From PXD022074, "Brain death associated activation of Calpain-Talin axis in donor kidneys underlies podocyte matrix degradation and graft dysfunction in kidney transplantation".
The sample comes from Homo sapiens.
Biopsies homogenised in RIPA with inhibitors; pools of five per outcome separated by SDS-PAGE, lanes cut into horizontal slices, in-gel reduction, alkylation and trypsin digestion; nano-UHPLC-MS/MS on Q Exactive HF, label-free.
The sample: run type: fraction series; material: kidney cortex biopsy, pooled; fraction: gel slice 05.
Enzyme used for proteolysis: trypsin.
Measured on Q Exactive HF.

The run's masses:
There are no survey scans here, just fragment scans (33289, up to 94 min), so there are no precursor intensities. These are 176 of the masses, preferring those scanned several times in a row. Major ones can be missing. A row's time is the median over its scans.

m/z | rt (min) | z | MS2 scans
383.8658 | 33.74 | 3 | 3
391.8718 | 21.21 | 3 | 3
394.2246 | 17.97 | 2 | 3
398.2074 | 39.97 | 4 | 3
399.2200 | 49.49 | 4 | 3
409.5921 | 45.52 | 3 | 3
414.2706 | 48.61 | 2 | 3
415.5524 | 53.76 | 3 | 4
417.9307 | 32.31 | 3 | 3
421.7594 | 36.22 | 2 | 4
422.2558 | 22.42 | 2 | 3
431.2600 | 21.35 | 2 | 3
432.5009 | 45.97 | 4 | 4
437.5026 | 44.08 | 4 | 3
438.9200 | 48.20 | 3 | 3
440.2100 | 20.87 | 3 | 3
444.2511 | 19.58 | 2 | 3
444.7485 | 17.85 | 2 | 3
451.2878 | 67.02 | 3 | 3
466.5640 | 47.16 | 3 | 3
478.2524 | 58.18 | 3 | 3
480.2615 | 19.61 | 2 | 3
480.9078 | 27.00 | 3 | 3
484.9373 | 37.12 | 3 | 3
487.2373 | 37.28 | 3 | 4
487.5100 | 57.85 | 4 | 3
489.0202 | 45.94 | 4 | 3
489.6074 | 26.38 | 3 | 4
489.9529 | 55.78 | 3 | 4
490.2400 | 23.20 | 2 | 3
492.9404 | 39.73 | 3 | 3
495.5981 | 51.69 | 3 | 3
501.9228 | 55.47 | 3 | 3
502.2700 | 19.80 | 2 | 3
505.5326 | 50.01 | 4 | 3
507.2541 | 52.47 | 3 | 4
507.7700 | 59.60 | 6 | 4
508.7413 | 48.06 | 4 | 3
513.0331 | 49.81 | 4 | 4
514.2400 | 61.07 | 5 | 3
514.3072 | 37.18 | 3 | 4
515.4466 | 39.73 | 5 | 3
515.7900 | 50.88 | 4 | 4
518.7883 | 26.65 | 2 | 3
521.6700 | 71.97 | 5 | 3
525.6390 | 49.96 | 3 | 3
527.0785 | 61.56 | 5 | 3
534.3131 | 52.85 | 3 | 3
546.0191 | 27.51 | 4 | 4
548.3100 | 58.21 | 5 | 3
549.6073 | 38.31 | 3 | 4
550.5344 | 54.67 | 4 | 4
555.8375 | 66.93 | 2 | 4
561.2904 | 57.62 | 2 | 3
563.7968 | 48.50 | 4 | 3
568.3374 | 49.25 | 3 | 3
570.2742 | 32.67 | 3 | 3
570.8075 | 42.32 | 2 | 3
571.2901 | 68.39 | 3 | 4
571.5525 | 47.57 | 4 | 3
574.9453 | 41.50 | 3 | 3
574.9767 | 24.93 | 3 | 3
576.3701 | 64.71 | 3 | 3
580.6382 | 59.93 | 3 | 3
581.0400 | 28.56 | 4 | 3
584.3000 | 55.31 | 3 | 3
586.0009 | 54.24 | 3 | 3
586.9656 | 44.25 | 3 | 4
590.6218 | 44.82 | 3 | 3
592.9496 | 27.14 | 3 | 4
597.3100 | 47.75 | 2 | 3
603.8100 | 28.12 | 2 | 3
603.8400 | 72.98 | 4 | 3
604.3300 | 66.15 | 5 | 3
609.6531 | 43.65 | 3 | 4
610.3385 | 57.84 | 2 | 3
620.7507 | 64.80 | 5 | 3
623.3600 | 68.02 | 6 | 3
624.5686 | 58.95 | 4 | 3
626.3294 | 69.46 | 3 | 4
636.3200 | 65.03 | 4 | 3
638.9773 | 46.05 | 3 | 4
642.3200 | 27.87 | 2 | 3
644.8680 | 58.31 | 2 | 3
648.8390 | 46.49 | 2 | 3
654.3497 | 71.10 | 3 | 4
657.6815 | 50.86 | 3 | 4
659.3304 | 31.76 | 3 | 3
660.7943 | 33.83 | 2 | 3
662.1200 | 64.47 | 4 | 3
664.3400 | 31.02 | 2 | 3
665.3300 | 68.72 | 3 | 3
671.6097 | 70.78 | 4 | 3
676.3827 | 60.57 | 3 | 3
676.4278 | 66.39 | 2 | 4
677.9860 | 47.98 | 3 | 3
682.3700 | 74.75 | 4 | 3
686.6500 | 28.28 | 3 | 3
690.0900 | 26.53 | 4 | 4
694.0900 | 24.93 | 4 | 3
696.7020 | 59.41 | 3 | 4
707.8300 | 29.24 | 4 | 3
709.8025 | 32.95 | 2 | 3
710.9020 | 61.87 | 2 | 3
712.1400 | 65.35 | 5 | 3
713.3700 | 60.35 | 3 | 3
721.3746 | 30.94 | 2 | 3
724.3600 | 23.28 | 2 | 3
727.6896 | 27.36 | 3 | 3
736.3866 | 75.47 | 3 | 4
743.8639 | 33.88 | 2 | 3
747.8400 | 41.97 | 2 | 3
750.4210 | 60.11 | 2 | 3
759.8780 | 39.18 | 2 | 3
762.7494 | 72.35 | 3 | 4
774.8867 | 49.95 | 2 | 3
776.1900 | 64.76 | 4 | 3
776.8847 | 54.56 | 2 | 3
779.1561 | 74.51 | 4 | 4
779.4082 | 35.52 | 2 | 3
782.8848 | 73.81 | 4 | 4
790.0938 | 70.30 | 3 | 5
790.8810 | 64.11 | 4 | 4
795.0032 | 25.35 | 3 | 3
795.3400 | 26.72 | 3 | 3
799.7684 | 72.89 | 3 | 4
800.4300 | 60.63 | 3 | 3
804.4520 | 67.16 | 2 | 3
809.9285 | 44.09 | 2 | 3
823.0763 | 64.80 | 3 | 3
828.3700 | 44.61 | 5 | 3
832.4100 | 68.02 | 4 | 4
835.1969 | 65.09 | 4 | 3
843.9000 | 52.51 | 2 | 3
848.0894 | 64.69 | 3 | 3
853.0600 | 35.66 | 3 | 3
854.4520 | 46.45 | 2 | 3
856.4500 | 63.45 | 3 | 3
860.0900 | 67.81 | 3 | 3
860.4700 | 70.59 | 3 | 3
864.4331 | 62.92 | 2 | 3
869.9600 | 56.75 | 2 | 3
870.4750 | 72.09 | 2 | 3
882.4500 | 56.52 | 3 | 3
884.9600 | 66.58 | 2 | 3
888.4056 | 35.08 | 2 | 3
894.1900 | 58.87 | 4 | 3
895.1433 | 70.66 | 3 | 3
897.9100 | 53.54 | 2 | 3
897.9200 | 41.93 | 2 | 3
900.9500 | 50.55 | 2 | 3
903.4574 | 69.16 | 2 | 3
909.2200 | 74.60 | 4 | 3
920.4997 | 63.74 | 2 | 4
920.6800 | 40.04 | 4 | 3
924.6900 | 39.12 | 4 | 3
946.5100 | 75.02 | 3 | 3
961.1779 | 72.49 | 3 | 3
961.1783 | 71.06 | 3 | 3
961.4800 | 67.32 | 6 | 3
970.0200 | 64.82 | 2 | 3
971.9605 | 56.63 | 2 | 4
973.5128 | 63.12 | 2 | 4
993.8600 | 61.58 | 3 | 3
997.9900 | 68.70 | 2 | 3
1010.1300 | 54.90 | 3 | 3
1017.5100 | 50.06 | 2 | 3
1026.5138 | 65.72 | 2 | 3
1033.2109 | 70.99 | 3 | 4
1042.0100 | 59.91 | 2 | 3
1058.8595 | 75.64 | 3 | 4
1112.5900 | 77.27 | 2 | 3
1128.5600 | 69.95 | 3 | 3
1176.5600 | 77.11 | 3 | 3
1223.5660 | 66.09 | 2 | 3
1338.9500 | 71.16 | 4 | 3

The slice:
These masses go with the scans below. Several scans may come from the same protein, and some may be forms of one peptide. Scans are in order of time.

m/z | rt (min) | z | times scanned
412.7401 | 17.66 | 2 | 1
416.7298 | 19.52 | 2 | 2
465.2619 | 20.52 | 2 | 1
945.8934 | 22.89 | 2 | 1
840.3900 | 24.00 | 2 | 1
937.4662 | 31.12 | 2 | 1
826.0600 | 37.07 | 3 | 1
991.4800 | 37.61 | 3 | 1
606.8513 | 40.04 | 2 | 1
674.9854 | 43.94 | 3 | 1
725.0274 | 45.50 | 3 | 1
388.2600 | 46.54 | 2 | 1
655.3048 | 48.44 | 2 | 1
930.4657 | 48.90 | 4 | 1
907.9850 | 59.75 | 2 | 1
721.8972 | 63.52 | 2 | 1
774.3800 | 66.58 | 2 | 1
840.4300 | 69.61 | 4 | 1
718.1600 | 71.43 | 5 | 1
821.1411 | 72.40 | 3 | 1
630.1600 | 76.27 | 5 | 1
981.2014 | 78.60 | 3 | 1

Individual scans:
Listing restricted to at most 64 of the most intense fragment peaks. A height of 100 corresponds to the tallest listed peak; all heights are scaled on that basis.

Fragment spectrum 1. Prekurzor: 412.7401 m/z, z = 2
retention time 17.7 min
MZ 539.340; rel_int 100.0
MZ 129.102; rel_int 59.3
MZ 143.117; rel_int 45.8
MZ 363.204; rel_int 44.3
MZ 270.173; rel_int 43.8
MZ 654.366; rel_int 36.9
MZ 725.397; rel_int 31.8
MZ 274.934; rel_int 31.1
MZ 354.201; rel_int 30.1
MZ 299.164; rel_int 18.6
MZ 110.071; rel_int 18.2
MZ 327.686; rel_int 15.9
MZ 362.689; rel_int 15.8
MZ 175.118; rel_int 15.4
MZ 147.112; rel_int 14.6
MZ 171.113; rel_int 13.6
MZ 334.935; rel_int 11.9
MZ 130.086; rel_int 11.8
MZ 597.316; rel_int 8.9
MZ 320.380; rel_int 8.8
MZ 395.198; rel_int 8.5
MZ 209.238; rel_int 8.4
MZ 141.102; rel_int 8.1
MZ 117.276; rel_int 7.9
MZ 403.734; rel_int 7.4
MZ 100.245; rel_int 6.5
Peptide candidates:
1. VADHRVK (fairly confident, 95%)
From: Laminin subunit gamma-1 (LAMC1, P11047)
What each peak is: imm(H) 110.071, y1-H2O 129.102, y1-NH3 130.086, a2 143.117, y1 147.112, b2 171.113, y4++ 270.173, y5++ 327.686, y6-H2O++ 354.201, y6++ 363.204, p-H2O++ 403.734, y4 539.340, y5 654.366, y6 725.397

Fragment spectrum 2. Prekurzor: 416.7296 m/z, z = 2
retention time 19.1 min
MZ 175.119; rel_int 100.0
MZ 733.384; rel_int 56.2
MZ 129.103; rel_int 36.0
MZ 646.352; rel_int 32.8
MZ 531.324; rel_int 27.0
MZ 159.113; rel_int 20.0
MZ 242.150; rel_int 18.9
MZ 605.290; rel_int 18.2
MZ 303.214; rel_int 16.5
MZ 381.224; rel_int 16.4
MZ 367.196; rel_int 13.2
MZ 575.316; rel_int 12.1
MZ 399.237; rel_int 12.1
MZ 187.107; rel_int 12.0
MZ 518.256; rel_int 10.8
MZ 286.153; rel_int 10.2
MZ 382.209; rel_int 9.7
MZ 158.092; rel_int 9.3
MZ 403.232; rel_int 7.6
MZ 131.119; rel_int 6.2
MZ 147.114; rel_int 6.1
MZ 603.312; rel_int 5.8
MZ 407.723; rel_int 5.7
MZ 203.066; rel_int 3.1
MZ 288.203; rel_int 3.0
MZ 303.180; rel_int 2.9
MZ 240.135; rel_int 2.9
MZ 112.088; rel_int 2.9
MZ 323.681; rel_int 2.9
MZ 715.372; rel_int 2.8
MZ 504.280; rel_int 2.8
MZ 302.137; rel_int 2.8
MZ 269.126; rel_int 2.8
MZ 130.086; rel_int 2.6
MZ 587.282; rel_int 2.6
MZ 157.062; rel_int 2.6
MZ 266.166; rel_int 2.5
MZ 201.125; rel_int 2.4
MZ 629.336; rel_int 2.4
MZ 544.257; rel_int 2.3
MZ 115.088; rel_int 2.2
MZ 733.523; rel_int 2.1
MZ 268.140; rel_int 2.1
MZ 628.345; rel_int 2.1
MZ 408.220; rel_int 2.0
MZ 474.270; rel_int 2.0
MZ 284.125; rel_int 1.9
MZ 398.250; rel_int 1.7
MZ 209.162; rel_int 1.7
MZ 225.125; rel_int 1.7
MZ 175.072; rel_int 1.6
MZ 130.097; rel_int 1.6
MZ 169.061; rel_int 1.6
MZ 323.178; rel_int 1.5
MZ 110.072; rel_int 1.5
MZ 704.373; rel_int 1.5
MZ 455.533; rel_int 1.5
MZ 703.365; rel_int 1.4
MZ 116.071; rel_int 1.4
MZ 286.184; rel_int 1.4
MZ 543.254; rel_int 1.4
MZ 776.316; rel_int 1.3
Peptide candidates:
1. VSDLDRK (confident, 98%)
From: Laminin subunit gamma-1 (LAMC1, P11047)
What each peak is: imm(R-NH3) 112.088, y1-H2O 129.103, y1-NH3 130.086, y1 147.114, a2 159.113, b2 187.107, y4++ 266.166, b3-H2O 284.125, y2-NH3 286.184, b3 302.137, y2 303.214, y5++ 323.681, y6++ 367.196, p-H2O++ 407.723, p-NH3++ 408.220, y4 531.324, y5-H2O 628.345, y5 646.352, y6-H2O 715.372, y6 733.384

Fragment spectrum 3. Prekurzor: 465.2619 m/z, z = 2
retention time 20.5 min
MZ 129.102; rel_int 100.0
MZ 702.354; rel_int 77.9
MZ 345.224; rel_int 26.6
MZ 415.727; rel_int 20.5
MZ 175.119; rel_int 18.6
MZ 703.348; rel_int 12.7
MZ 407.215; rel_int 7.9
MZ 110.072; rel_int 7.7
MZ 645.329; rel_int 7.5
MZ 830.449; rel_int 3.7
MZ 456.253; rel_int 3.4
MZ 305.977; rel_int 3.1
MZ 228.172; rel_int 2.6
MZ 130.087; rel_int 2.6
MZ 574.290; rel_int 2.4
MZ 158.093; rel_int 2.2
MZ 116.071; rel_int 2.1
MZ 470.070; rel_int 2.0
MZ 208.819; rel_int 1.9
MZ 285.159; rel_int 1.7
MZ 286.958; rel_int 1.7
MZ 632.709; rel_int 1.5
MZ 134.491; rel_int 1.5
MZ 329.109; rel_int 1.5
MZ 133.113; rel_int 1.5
Peptide candidates:
1. VKGANDGIR (confident, 99%)
From: FYVE and coiled-coil domain-containing protein 1 (FYCO1, Q9BQS8)
What each peak is: y1-NH3 158.093, y1 175.119, b2 228.172, y3 345.224, y8-NH3++ 407.215, y8++ 415.727, p-H2O++ 456.253, y5 574.290, y6 645.329, y7 702.354, y8 830.449

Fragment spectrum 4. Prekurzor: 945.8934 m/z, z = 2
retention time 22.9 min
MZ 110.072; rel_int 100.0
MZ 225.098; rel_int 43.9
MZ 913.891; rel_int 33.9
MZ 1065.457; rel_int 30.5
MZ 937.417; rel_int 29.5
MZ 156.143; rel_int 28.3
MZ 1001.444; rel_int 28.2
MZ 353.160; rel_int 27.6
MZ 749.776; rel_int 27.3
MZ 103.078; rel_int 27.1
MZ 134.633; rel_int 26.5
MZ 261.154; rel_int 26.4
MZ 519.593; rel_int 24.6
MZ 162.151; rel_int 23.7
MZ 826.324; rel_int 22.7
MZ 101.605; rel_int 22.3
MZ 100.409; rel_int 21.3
Peptide candidates:
1. HSQTDQEPM[+15.9949]C[+57.0215]PVGM[+15.9949]NK (fairly confident, 90%)
From: Collagen alpha-2(IV) chain (COL4A2, P08572)
What each peak is: imm(H) 110.072, b2 225.098, y2 261.154, b3 353.160, b7 826.324, p-CH4SO++ 913.891, y9 1065.457

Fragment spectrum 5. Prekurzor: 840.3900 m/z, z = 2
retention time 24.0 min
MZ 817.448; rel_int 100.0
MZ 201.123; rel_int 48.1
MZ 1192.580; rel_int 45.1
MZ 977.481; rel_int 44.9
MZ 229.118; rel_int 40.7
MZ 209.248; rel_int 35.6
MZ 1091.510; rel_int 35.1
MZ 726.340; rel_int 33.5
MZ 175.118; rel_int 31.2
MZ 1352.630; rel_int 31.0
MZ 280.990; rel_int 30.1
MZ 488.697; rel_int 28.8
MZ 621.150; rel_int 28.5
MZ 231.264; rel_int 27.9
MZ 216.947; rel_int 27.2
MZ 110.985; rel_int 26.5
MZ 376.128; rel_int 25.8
Peptide candidates:
1. EVVC[+57.0215]TNC[+57.0215]PTGTTGKR (fairly confident, 90%)
From: Laminin subunit gamma-1 (LAMC1, P11047)
What each peak is: y1 175.118, a2 201.123, b2 229.118, int(C[+57.0215]TN) 376.128, y13++ 726.340, y8 817.448, y9 977.481, y10 1091.510, y11 1192.580

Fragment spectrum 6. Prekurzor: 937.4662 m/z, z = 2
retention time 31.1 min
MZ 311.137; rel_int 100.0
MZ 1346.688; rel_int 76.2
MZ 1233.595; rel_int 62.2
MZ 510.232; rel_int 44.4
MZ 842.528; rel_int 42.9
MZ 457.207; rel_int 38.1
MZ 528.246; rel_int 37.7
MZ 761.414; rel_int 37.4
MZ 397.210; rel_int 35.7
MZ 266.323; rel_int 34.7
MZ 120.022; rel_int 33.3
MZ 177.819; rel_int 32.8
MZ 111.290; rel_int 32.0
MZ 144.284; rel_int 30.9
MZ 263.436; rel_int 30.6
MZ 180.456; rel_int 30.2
Peptide candidates:
1. EAQQALGSAAADATEAKNK (tentative, 60%)
From: Laminin subunit gamma-1 (LAMC1, P11047), if the peptide is right
What each peak is: b3-H2O 311.137, b4 457.207, b5-H2O 510.232, b5 528.246, y7 761.414, y13 1233.595, y14 1346.688

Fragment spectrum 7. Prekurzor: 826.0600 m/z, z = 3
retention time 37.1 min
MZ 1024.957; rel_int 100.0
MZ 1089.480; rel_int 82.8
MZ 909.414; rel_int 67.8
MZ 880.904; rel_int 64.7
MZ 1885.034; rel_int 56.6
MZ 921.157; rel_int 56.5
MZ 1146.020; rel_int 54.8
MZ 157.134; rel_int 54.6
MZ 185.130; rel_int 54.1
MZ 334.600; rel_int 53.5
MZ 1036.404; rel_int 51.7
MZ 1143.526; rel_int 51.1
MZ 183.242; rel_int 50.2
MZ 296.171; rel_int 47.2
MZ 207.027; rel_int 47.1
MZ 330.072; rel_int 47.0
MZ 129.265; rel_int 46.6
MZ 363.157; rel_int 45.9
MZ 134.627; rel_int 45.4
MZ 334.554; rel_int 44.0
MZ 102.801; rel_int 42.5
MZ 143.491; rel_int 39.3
Peptide candidates:
1. AILEC[+57.0215]AGQNVEREC[+57.0215]SQQAQQR picked at isotope +1 (fairly confident, 90%)
From: Protein mono-ADP-ribosyltransferase PARP14 (PARP14, Q460N5)
What each peak is: a2 157.134, b2 185.130, y14++ 880.904, y15++ 909.414, y17++ 1024.957, y18++ 1089.480, y19++ 1146.020

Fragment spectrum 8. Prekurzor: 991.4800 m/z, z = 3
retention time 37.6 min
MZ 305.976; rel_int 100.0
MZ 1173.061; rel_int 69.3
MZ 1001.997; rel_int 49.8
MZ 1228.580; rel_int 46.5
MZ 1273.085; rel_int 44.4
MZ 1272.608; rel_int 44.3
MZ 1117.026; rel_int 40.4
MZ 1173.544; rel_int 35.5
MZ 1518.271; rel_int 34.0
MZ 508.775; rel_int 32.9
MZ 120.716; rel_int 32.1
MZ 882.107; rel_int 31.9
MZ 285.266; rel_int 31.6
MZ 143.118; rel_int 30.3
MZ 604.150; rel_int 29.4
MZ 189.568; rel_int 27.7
Peptide candidates:
1. GLQEAQLDDTKVQEGSQEEELRQAN[+0.9840]R (doubtful, 25%)
2. GLQEAQLDDTKVQ[+0.9840]EGSQEEELRQANR (doubtful, 10%)
3. GLQEAQLDDTKVQEGSQ[+0.9840]EEELRQANR (doubtful, 10%)
4. GLQEAQLDDTKVQEGSQEEELRQ[+0.9840]ANR (doubtful, 10%)
From: FYVE and coiled-coil domain-containing protein 1 (FYCO1, Q9BQS8), if the peptide is right
What each peak is for the leading candidate: a2 143.118, y17++ 1001.997, y19++ 1117.026, y20++ 1173.544, y21-H2O++ 1228.580, y22++ 1273.085

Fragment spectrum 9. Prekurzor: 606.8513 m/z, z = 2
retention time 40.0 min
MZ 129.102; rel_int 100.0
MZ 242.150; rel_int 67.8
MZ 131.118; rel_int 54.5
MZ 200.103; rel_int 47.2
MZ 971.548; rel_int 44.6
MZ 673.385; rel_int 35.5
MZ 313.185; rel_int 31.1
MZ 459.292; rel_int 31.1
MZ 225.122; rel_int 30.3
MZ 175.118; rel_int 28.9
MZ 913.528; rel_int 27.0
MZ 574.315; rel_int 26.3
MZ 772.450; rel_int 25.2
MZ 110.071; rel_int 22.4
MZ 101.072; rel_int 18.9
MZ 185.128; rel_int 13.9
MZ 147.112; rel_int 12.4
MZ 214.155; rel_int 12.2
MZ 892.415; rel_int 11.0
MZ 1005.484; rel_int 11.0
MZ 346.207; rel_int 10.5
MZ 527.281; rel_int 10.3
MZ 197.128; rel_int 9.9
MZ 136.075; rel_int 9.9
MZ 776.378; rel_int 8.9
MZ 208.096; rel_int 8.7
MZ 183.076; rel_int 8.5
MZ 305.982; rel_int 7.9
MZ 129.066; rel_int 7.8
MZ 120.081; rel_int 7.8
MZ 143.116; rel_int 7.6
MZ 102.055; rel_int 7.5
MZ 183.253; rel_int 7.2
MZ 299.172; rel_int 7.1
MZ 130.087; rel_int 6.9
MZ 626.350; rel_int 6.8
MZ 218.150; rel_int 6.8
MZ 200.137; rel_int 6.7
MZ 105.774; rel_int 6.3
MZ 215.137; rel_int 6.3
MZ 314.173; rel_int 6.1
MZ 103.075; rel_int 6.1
Peptide candidates:
1. LQAQVVDLQAK (confident, 99%)
From: FYVE and coiled-coil domain-containing protein 1 (FYCO1, Q9BQS8)
What each peak is: imm(Q) 101.072, y1-H2O 129.102, y1-NH3 130.087, y1 147.112, int(QA) 200.103, y2-H2O 200.137, a2 214.155, y2 218.150, b2-NH3 225.122, b2 242.150, int(AQV) 299.172, b3 313.185, y3 346.207, y4 459.292, y5 574.315, y6 673.385, y7 772.450, y9 971.548

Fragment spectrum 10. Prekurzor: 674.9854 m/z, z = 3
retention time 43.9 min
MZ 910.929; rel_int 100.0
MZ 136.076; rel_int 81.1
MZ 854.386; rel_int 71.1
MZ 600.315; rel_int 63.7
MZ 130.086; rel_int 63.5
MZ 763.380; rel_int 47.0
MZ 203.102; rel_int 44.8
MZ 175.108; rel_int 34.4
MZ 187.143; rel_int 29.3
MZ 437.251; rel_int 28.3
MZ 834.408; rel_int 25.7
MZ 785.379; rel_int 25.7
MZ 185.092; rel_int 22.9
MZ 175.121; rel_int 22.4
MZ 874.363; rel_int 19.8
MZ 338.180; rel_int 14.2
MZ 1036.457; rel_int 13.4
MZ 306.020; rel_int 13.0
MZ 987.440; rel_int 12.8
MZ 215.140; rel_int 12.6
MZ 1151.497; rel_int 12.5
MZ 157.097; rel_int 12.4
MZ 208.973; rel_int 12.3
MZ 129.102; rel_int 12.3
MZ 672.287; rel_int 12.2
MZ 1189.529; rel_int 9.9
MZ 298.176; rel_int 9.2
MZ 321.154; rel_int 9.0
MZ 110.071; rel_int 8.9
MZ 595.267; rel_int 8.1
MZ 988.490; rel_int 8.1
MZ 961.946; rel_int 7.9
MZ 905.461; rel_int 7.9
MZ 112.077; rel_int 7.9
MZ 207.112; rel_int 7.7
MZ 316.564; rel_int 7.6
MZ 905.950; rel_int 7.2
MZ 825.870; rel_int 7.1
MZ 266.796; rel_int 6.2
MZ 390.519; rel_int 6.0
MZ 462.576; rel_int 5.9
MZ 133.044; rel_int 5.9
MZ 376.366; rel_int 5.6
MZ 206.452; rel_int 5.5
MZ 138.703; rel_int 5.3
Peptide candidates:
1. TTIGDREVDSDAYYVYR (confident, 99%)
From: Platelet-derived growth factor receptor beta (PDGFRB, P09619)
What each peak is: imm(Y) 136.076, a2 175.108, y1 175.121, b2-H2O 185.092, int(TI-CO) 187.143, b2 203.102, int(TI) 215.140, b3-H2O 298.176, y2-NH3 321.154, y2 338.180, y3 437.251, b11++ 595.267, y4 600.315, y5 763.380, y13++ 825.870, y6 834.408, y14++ 854.386, y15++ 910.929, y8 1036.457, y9 1151.497, b11 1189.529

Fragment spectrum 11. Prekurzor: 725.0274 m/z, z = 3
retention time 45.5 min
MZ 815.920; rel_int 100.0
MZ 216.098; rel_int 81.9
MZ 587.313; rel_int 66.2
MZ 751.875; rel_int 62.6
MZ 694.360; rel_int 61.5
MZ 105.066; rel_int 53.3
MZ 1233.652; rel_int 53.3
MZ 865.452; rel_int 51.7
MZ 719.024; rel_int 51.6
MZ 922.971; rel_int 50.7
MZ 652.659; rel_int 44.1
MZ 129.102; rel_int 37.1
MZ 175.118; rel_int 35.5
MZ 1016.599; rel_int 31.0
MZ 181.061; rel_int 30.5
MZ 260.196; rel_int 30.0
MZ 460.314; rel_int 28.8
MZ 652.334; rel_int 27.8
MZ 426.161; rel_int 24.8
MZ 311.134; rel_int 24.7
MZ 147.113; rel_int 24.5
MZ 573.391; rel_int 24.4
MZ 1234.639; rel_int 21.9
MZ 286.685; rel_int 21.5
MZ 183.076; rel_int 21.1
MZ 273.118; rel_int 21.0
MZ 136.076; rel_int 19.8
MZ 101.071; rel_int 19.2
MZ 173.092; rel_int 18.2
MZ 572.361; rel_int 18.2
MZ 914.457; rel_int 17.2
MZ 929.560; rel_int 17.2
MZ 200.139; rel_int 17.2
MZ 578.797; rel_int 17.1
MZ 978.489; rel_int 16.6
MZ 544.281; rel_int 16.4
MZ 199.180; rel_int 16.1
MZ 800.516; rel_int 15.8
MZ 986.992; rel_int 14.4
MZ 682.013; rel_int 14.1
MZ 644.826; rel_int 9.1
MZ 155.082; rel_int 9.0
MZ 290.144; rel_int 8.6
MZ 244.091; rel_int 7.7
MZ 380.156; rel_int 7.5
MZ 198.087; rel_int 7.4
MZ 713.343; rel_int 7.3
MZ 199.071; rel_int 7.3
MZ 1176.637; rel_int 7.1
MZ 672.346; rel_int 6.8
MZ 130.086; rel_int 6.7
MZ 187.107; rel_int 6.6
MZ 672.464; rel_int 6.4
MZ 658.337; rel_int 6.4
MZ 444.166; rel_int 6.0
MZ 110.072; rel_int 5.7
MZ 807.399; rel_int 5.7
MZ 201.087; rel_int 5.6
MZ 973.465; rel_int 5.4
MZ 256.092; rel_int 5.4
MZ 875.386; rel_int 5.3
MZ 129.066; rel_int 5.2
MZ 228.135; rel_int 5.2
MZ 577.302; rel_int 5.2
Peptide candidates:
1. EAQDVKDVDQNLMDRLQR (confident, 99%)
From: Laminin subunit gamma-1 (LAMC1, P11047)
What each peak is: imm(Q) 101.071, a2 173.092, y1 175.118, b2-H2O 183.076, int(NL-CO) 200.139, b2 201.087, int(QD-CO) 216.098, int(NL) 228.135, int(QD) 244.091, y4++ 286.685, b3-H2O 311.134, b4-H2O 426.161, b4 444.166, y4 572.361, y9-NH3++ 578.797, y9++ 587.313, y10++ 644.826, y16+++ 658.337, y17+++ 682.013, y11++ 694.360, p-H2O+++ 719.024, y12++ 751.875, y13-NH3++ 807.399, y13++ 815.920, y14++ 865.452, y15-NH3++ 914.457, y15++ 922.971, y16-NH3++ 978.489, y16++ 986.992

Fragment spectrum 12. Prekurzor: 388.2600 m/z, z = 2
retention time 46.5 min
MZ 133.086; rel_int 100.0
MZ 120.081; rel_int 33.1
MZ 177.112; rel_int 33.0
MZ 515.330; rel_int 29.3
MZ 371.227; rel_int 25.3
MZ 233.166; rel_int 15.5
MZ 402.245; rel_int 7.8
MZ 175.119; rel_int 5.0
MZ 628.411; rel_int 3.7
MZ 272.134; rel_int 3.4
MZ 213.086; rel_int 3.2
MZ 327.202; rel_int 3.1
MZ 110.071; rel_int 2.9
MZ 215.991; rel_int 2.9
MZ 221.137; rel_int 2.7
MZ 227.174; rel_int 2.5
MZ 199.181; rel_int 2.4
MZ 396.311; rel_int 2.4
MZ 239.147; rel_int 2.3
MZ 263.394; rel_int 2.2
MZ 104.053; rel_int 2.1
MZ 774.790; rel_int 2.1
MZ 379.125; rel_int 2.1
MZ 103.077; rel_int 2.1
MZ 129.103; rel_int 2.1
Peptide candidates: unidentified

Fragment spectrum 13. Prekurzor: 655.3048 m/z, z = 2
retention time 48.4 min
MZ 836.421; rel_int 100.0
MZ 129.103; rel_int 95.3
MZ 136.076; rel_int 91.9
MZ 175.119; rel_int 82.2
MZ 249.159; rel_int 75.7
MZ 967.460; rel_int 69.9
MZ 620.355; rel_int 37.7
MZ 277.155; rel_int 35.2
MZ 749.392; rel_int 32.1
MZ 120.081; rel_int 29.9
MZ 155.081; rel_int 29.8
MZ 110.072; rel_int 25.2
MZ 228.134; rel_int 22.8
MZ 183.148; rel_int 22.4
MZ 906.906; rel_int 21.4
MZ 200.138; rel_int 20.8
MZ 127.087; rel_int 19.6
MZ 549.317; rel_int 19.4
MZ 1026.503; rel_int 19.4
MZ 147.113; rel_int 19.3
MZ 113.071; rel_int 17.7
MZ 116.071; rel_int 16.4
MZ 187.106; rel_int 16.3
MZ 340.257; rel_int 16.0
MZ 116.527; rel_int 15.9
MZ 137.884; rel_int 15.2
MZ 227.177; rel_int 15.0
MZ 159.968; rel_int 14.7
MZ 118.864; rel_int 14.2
Peptide candidates:
1. GMGPMSEAVQFR (confident, 99%)
From: Neogenin (NEO1, Q92859)
What each peak is: imm(F) 120.081, y1 175.119, y4 549.317, y5 620.355, y6 749.392, y7 836.421, y8 967.460

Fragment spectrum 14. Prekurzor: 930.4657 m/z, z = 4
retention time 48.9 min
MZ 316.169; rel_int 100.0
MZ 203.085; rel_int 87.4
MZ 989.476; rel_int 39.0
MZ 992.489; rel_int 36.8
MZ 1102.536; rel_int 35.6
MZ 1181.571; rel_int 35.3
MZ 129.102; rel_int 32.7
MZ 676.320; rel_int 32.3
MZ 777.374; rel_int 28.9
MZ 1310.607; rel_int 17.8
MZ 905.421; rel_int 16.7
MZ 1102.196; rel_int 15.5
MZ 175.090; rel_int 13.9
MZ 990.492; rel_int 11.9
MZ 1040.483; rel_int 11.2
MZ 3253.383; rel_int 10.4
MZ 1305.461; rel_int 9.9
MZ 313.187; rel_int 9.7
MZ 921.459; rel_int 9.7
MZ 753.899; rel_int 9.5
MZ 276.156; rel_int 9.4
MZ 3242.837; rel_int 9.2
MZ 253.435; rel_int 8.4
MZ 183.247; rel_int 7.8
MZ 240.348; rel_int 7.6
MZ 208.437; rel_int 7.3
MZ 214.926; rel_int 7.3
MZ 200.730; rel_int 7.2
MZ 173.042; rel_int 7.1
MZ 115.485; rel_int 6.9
Peptide candidates:
1. AMIVPSSPSKTPEEVSTPAEEEKLYLQTPTSSER (tentative, 60%)
From: Ankyrin-2 (ANK2, Q01484), if the peptide is right
What each peak is: a2 175.090, b2 203.085, int(PSK) 313.187, b3 316.169, y6 676.320, y7 777.374, y8 905.421, y17++ 989.476, y30+++ 1102.196, y30+++ isotope 1102.536, y10 1181.571, y23++ 1310.607

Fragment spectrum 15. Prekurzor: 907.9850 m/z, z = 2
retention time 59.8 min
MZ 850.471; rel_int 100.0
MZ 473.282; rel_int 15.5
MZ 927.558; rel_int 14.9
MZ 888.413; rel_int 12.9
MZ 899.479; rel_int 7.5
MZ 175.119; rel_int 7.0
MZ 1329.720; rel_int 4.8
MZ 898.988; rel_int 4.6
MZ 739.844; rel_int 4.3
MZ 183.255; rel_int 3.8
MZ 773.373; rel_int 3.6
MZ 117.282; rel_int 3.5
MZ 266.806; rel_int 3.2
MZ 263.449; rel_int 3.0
Peptide candidates:
1. DTRLSAEDLVLEGAGLR (fairly confident, 90%)
From: Laminin subunit gamma-1 (LAMC1, P11047)
What each peak is: y1 175.119, y5 473.282, b7 773.373, y16++ 850.471, b8 888.413, p-H2O++ 898.988, p-NH3++ 899.479, y9 927.558, y13 1329.720

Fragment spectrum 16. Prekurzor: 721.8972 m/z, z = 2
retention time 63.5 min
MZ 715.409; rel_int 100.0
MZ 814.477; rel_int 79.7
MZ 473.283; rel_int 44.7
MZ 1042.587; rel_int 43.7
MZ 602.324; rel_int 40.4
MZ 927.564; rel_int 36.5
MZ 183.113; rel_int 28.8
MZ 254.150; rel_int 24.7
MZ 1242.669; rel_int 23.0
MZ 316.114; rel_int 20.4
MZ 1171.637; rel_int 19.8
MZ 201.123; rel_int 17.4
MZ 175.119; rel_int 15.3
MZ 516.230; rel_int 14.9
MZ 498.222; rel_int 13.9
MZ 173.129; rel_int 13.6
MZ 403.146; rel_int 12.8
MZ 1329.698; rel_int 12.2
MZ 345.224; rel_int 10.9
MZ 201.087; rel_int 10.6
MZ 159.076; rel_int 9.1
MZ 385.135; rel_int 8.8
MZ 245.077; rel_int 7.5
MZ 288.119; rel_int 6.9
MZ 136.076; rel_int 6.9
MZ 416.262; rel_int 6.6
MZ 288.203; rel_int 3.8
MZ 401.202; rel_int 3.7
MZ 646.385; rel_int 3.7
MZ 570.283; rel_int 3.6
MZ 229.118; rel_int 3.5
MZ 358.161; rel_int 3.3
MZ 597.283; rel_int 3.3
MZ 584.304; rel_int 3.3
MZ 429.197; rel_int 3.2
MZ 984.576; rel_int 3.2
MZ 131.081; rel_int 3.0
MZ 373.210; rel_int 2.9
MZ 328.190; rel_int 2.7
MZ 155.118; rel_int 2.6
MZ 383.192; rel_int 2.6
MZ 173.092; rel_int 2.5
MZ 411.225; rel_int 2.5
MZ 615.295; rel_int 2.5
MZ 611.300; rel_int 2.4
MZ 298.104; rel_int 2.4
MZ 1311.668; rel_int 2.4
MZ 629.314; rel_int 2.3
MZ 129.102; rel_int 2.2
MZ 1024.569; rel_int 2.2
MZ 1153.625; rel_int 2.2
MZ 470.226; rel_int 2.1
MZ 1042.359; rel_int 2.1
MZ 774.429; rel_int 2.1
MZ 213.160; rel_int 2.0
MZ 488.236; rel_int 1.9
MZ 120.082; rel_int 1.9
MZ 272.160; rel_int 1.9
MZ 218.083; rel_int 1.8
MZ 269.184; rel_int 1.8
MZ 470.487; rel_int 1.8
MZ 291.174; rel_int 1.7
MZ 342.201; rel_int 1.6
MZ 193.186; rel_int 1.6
Compared with scan 15, this peptide measures about 372.18 Da lighter. The peaks in common include scan 15's y1, y5, y9 and y13. Shifted by that mass: scan 15's b7 to 401.202 (b4 here), b8 to 516.230 (b5 here).
Peptide candidates:
1. LSAEDLVLEGAGLR (confident, 99%)
From: Laminin subunit gamma-1 (LAMC1, P11047)
What each peak is: int(SA-CO) 131.081, int(SA) 159.076, int(AE-CO) 173.092, a2 173.129, y1 175.119, b2-H2O 183.113, int(AE) 201.087, b2 201.123, int(LV) 213.160, int(DL) 229.118, int(ED) 245.077, b3-H2O 254.150, b3 272.160, int(SAE) 288.119, y2 288.203, int(AED-H2O) 298.104, int(AED) 316.114, int(VLE) 342.201, y3 345.224, int(EDL) 358.161, a4 373.210, b4-H2O 383.192, b4 401.202, int(SAED) 403.146, y4 416.262, int(AEDL) 429.197, y5 473.283, a5 488.236, b5-H2O 498.222, b5 516.230, y6 602.324, b6-H2O 611.300, b6 629.314, y7 715.409, y8 814.477, y9 927.564, y10-H2O 1024.569, y10 1042.587, y11-H2O 1153.625, y11 1171.637, y12 1242.669, y13 1329.698

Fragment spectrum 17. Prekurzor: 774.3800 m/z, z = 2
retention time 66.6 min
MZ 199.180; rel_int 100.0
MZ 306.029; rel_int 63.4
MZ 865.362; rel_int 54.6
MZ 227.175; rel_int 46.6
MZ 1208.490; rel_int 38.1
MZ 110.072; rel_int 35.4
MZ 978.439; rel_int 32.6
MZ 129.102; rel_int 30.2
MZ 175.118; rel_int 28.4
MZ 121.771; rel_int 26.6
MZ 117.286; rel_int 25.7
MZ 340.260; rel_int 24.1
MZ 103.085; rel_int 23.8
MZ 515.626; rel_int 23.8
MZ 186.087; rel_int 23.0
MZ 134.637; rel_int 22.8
Peptide candidates:
1. LLLDDLGMNSWDR (fairly confident, 90%)
From: Ral GTPase-activating protein subunit alpha-2 (RALGAPA2, Q2PPJ7)
What each peak is: y1 175.118, a2 199.180, b2 227.175, b3 340.260, y7 865.362, y8 978.439, y10 1208.490

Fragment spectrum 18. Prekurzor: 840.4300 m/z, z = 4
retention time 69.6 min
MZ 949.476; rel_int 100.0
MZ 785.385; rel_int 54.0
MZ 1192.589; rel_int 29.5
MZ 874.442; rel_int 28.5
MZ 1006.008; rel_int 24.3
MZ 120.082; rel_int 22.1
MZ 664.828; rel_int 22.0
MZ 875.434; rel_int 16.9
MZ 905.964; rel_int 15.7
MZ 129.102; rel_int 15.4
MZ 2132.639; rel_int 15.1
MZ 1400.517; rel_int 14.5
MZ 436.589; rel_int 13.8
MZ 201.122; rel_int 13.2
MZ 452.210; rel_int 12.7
Peptide candidates:
1. KSDVTETLVSGTQLSQLIEGLDRGTEYNFR picked at isotope +2 (tentative, 60%)
From: Neogenin (NEO1, Q92859), if the peptide is right
What each peak is: imm(F) 120.082, int(VT) 201.122, b13-H2O++ 664.828, y13++ 785.385, b8 874.442, y15++ 905.964, y16++ 949.476, y17++ 1006.008, y21++ 1192.589

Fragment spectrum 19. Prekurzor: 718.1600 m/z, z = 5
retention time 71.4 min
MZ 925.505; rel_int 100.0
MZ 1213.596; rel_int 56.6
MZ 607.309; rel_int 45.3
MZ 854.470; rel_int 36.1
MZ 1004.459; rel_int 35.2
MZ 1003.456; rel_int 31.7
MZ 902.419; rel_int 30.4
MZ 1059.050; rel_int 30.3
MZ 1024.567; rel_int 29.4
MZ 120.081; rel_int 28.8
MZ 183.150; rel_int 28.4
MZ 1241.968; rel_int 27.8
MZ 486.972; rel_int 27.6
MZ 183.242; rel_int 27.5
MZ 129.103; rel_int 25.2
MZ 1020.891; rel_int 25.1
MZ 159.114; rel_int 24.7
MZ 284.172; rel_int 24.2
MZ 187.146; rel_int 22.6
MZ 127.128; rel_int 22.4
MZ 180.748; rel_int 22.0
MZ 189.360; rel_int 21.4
Peptide candidates:
1. IIRDLQDAVTELSKEFQ[+0.9840]EAGEPITDDSTSLHK (tentative, 45%)
2. IIRDLQDAVTELSKEFQEAGEPITDDSTSLHK picked at isotope +1 (tentative, 40%)
From: FYVE and coiled-coil domain-containing protein 1 (FYCO1, Q9BQS8)
What each peak is for the leading candidate: imm(F) 120.081, y1-H2O 129.103, y2 284.172, y11++ 607.309, b7 854.470, y8 902.419, b8 925.505, y9 1003.456, y9 isotope 1004.459, b9 1024.567, b18++ 1059.050, y11 1213.596

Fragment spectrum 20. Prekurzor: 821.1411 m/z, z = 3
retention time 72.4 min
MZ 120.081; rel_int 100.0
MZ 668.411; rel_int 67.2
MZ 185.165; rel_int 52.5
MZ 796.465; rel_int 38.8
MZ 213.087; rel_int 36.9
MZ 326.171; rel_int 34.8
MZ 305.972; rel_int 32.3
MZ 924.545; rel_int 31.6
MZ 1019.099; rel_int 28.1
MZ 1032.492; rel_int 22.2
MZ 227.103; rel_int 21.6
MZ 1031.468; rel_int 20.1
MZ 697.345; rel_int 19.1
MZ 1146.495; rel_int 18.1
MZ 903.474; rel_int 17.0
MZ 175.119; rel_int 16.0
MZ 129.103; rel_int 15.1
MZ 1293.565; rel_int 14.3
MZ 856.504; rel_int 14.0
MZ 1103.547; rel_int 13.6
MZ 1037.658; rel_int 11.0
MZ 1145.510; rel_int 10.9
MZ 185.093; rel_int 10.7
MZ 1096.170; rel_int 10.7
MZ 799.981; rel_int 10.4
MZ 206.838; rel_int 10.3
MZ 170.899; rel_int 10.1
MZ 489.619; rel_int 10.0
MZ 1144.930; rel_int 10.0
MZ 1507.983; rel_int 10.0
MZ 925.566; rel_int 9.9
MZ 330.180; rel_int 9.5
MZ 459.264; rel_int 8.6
Peptide candidates:
1. VLPDPEVISDLVFLKQPSPLVR (fairly confident, 90%)
From: Neogenin (NEO1, Q92859)
What each peak is: imm(F) 120.081, y1 175.119, int(PS) 185.093, a2 185.165, int(PD) 213.087, int(PE) 227.103, int(LPD) 326.171, y6 668.411, y7 796.465, y14++ 799.981, y15++ 856.504, y8 924.545, y18++ 1019.099, y9 1037.658

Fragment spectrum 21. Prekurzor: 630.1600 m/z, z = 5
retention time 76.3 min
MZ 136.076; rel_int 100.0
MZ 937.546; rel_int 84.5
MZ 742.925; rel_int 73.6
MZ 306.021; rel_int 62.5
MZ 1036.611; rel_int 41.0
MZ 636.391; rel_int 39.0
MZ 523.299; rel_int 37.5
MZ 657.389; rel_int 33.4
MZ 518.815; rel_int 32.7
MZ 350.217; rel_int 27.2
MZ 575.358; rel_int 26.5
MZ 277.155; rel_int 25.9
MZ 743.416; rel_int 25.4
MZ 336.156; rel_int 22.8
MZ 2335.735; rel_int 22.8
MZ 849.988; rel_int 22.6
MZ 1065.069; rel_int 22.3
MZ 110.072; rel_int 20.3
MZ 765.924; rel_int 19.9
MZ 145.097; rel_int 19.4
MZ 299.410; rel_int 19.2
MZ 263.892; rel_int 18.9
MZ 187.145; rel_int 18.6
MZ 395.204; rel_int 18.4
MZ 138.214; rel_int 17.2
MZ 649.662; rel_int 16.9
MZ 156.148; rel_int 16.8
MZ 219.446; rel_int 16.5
Peptide candidates:
1. VIHSELQGGNKSPVTLTAYIVTSLLGYRK picked at isotope +2 (leaning, 80%)
2. VIHSELQGGN[+0.9840]KSPVTLTAYIVTSLLGYRK picked at isotope +1 (doubtful, 5%)
From: CD109 antigen (CD109, Q6YHK3)
What each peak is for the leading candidate: imm(H) 110.072, imm(Y) 136.076, int(YI) 277.155, int(TAY) 336.156, b3 350.217, y9++ 518.815, y4 523.299, y10++ 575.358, y5 636.391, y13++ 742.925, y15++ 849.988, y8 937.546, y9 1036.611

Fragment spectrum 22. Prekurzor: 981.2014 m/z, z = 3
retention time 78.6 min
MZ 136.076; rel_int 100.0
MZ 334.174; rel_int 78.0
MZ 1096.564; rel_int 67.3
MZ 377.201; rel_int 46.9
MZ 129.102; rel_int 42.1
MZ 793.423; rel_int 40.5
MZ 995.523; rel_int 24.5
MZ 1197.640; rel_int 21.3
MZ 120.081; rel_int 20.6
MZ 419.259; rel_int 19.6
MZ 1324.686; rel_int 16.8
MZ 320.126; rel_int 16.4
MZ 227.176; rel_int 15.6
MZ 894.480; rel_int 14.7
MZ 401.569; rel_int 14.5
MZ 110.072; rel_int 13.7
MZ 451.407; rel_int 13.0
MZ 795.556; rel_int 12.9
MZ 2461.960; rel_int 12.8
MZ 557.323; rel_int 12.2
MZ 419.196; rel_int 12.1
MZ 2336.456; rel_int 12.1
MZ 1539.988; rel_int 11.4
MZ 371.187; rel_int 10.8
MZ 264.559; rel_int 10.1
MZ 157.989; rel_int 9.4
Peptide candidates:
1. LGYISVVDTLKVVTEEVTTTTTTITEK (fairly confident, 90%)
From: Ankyrin-2 (ANK2, Q01484)
What each peak is: y1-H2O 129.102, imm(Y) 136.076, b3 334.174, y3 377.201, y7 793.423, y8 894.480, y9 995.523, y10 1096.564, y12 1324.686

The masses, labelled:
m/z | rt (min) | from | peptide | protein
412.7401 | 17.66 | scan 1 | VADHRVK | LAMC1
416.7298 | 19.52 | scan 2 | VSDLDRK | LAMC1
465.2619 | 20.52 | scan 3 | VKGANDGIR | FYCO1
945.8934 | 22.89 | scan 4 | HSQTDQEPM[+15.9949]C[+57.0215]PVGM[+15.9949]NK | COL4A2
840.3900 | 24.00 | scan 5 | EVVC[+57.0215]TNC[+57.0215]PTGTTGKR | LAMC1
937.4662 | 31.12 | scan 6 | EAQQALGSAAADATEAKNK (uncertain) | LAMC1, if the peptide is right
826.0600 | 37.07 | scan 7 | AILEC[+57.0215]AGQNVEREC[+57.0215]SQQAQQR picked at isotope +1 | PARP14
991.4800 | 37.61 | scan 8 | GLQEAQLDDTKVQEGSQEEELRQAN[+0.9840]R (only a guess) | FYCO1, if the peptide is right
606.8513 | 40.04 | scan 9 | LQAQVVDLQAK | FYCO1
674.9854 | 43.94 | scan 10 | TTIGDREVDSDAYYVYR | PDGFRB
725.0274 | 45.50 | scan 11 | EAQDVKDVDQNLMDRLQR | LAMC1
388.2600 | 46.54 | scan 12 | unknown | -
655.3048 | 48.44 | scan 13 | GMGPMSEAVQFR | NEO1
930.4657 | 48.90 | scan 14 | AMIVPSSPSKTPEEVSTPAEEEKLYLQTPTSSER (uncertain) | ANK2, if the peptide is right
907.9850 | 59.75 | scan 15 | DTRLSAEDLVLEGAGLR | LAMC1
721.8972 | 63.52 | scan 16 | LSAEDLVLEGAGLR | LAMC1
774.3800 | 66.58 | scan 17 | LLLDDLGMNSWDR | RALGAPA2
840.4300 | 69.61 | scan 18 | KSDVTETLVSGTQLSQLIEGLDRGTEYNFR picked at isotope +2 (uncertain) | NEO1, if the peptide is right
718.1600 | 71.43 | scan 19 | IIRDLQDAVTELSKEFQ[+0.9840]EAGEPITDDSTSLHK (uncertain) | FYCO1
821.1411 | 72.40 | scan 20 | VLPDPEVISDLVFLKQPSPLVR | NEO1
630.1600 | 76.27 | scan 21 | VIHSELQGGNKSPVTLTAYIVTSLLGYRK picked at isotope +2 (uncertain) | CD109
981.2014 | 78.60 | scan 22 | LGYISVVDTLKVVTEEVTTTTTTITEK | ANK2

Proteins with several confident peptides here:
- Scans 1, 2, 5, 11, 15 and 16: 6 peptides of Laminin subunit gamma-1 (LAMC1, P11047). These scans cover residues 587-603, 789-803, 1042-1048, 1088-1105 and 1551-1557 of its 1609 residues. Scan 6 may belong here too.
- Scans 3, 9 and 19: 3 peptides of FYVE and coiled-coil domain-containing protein 1 (FYCO1, Q9BQS8). These scans cover residues 13-44, 81-89 and 788-798 of its 1478 residues. Scan 8 may belong here too.
- Scans 13 and 20: 2 peptides of Neogenin (NEO1, Q92859). These scans cover residues 239-260 and 1039-1050 of its 1461 residues. Scan 18 may belong here too.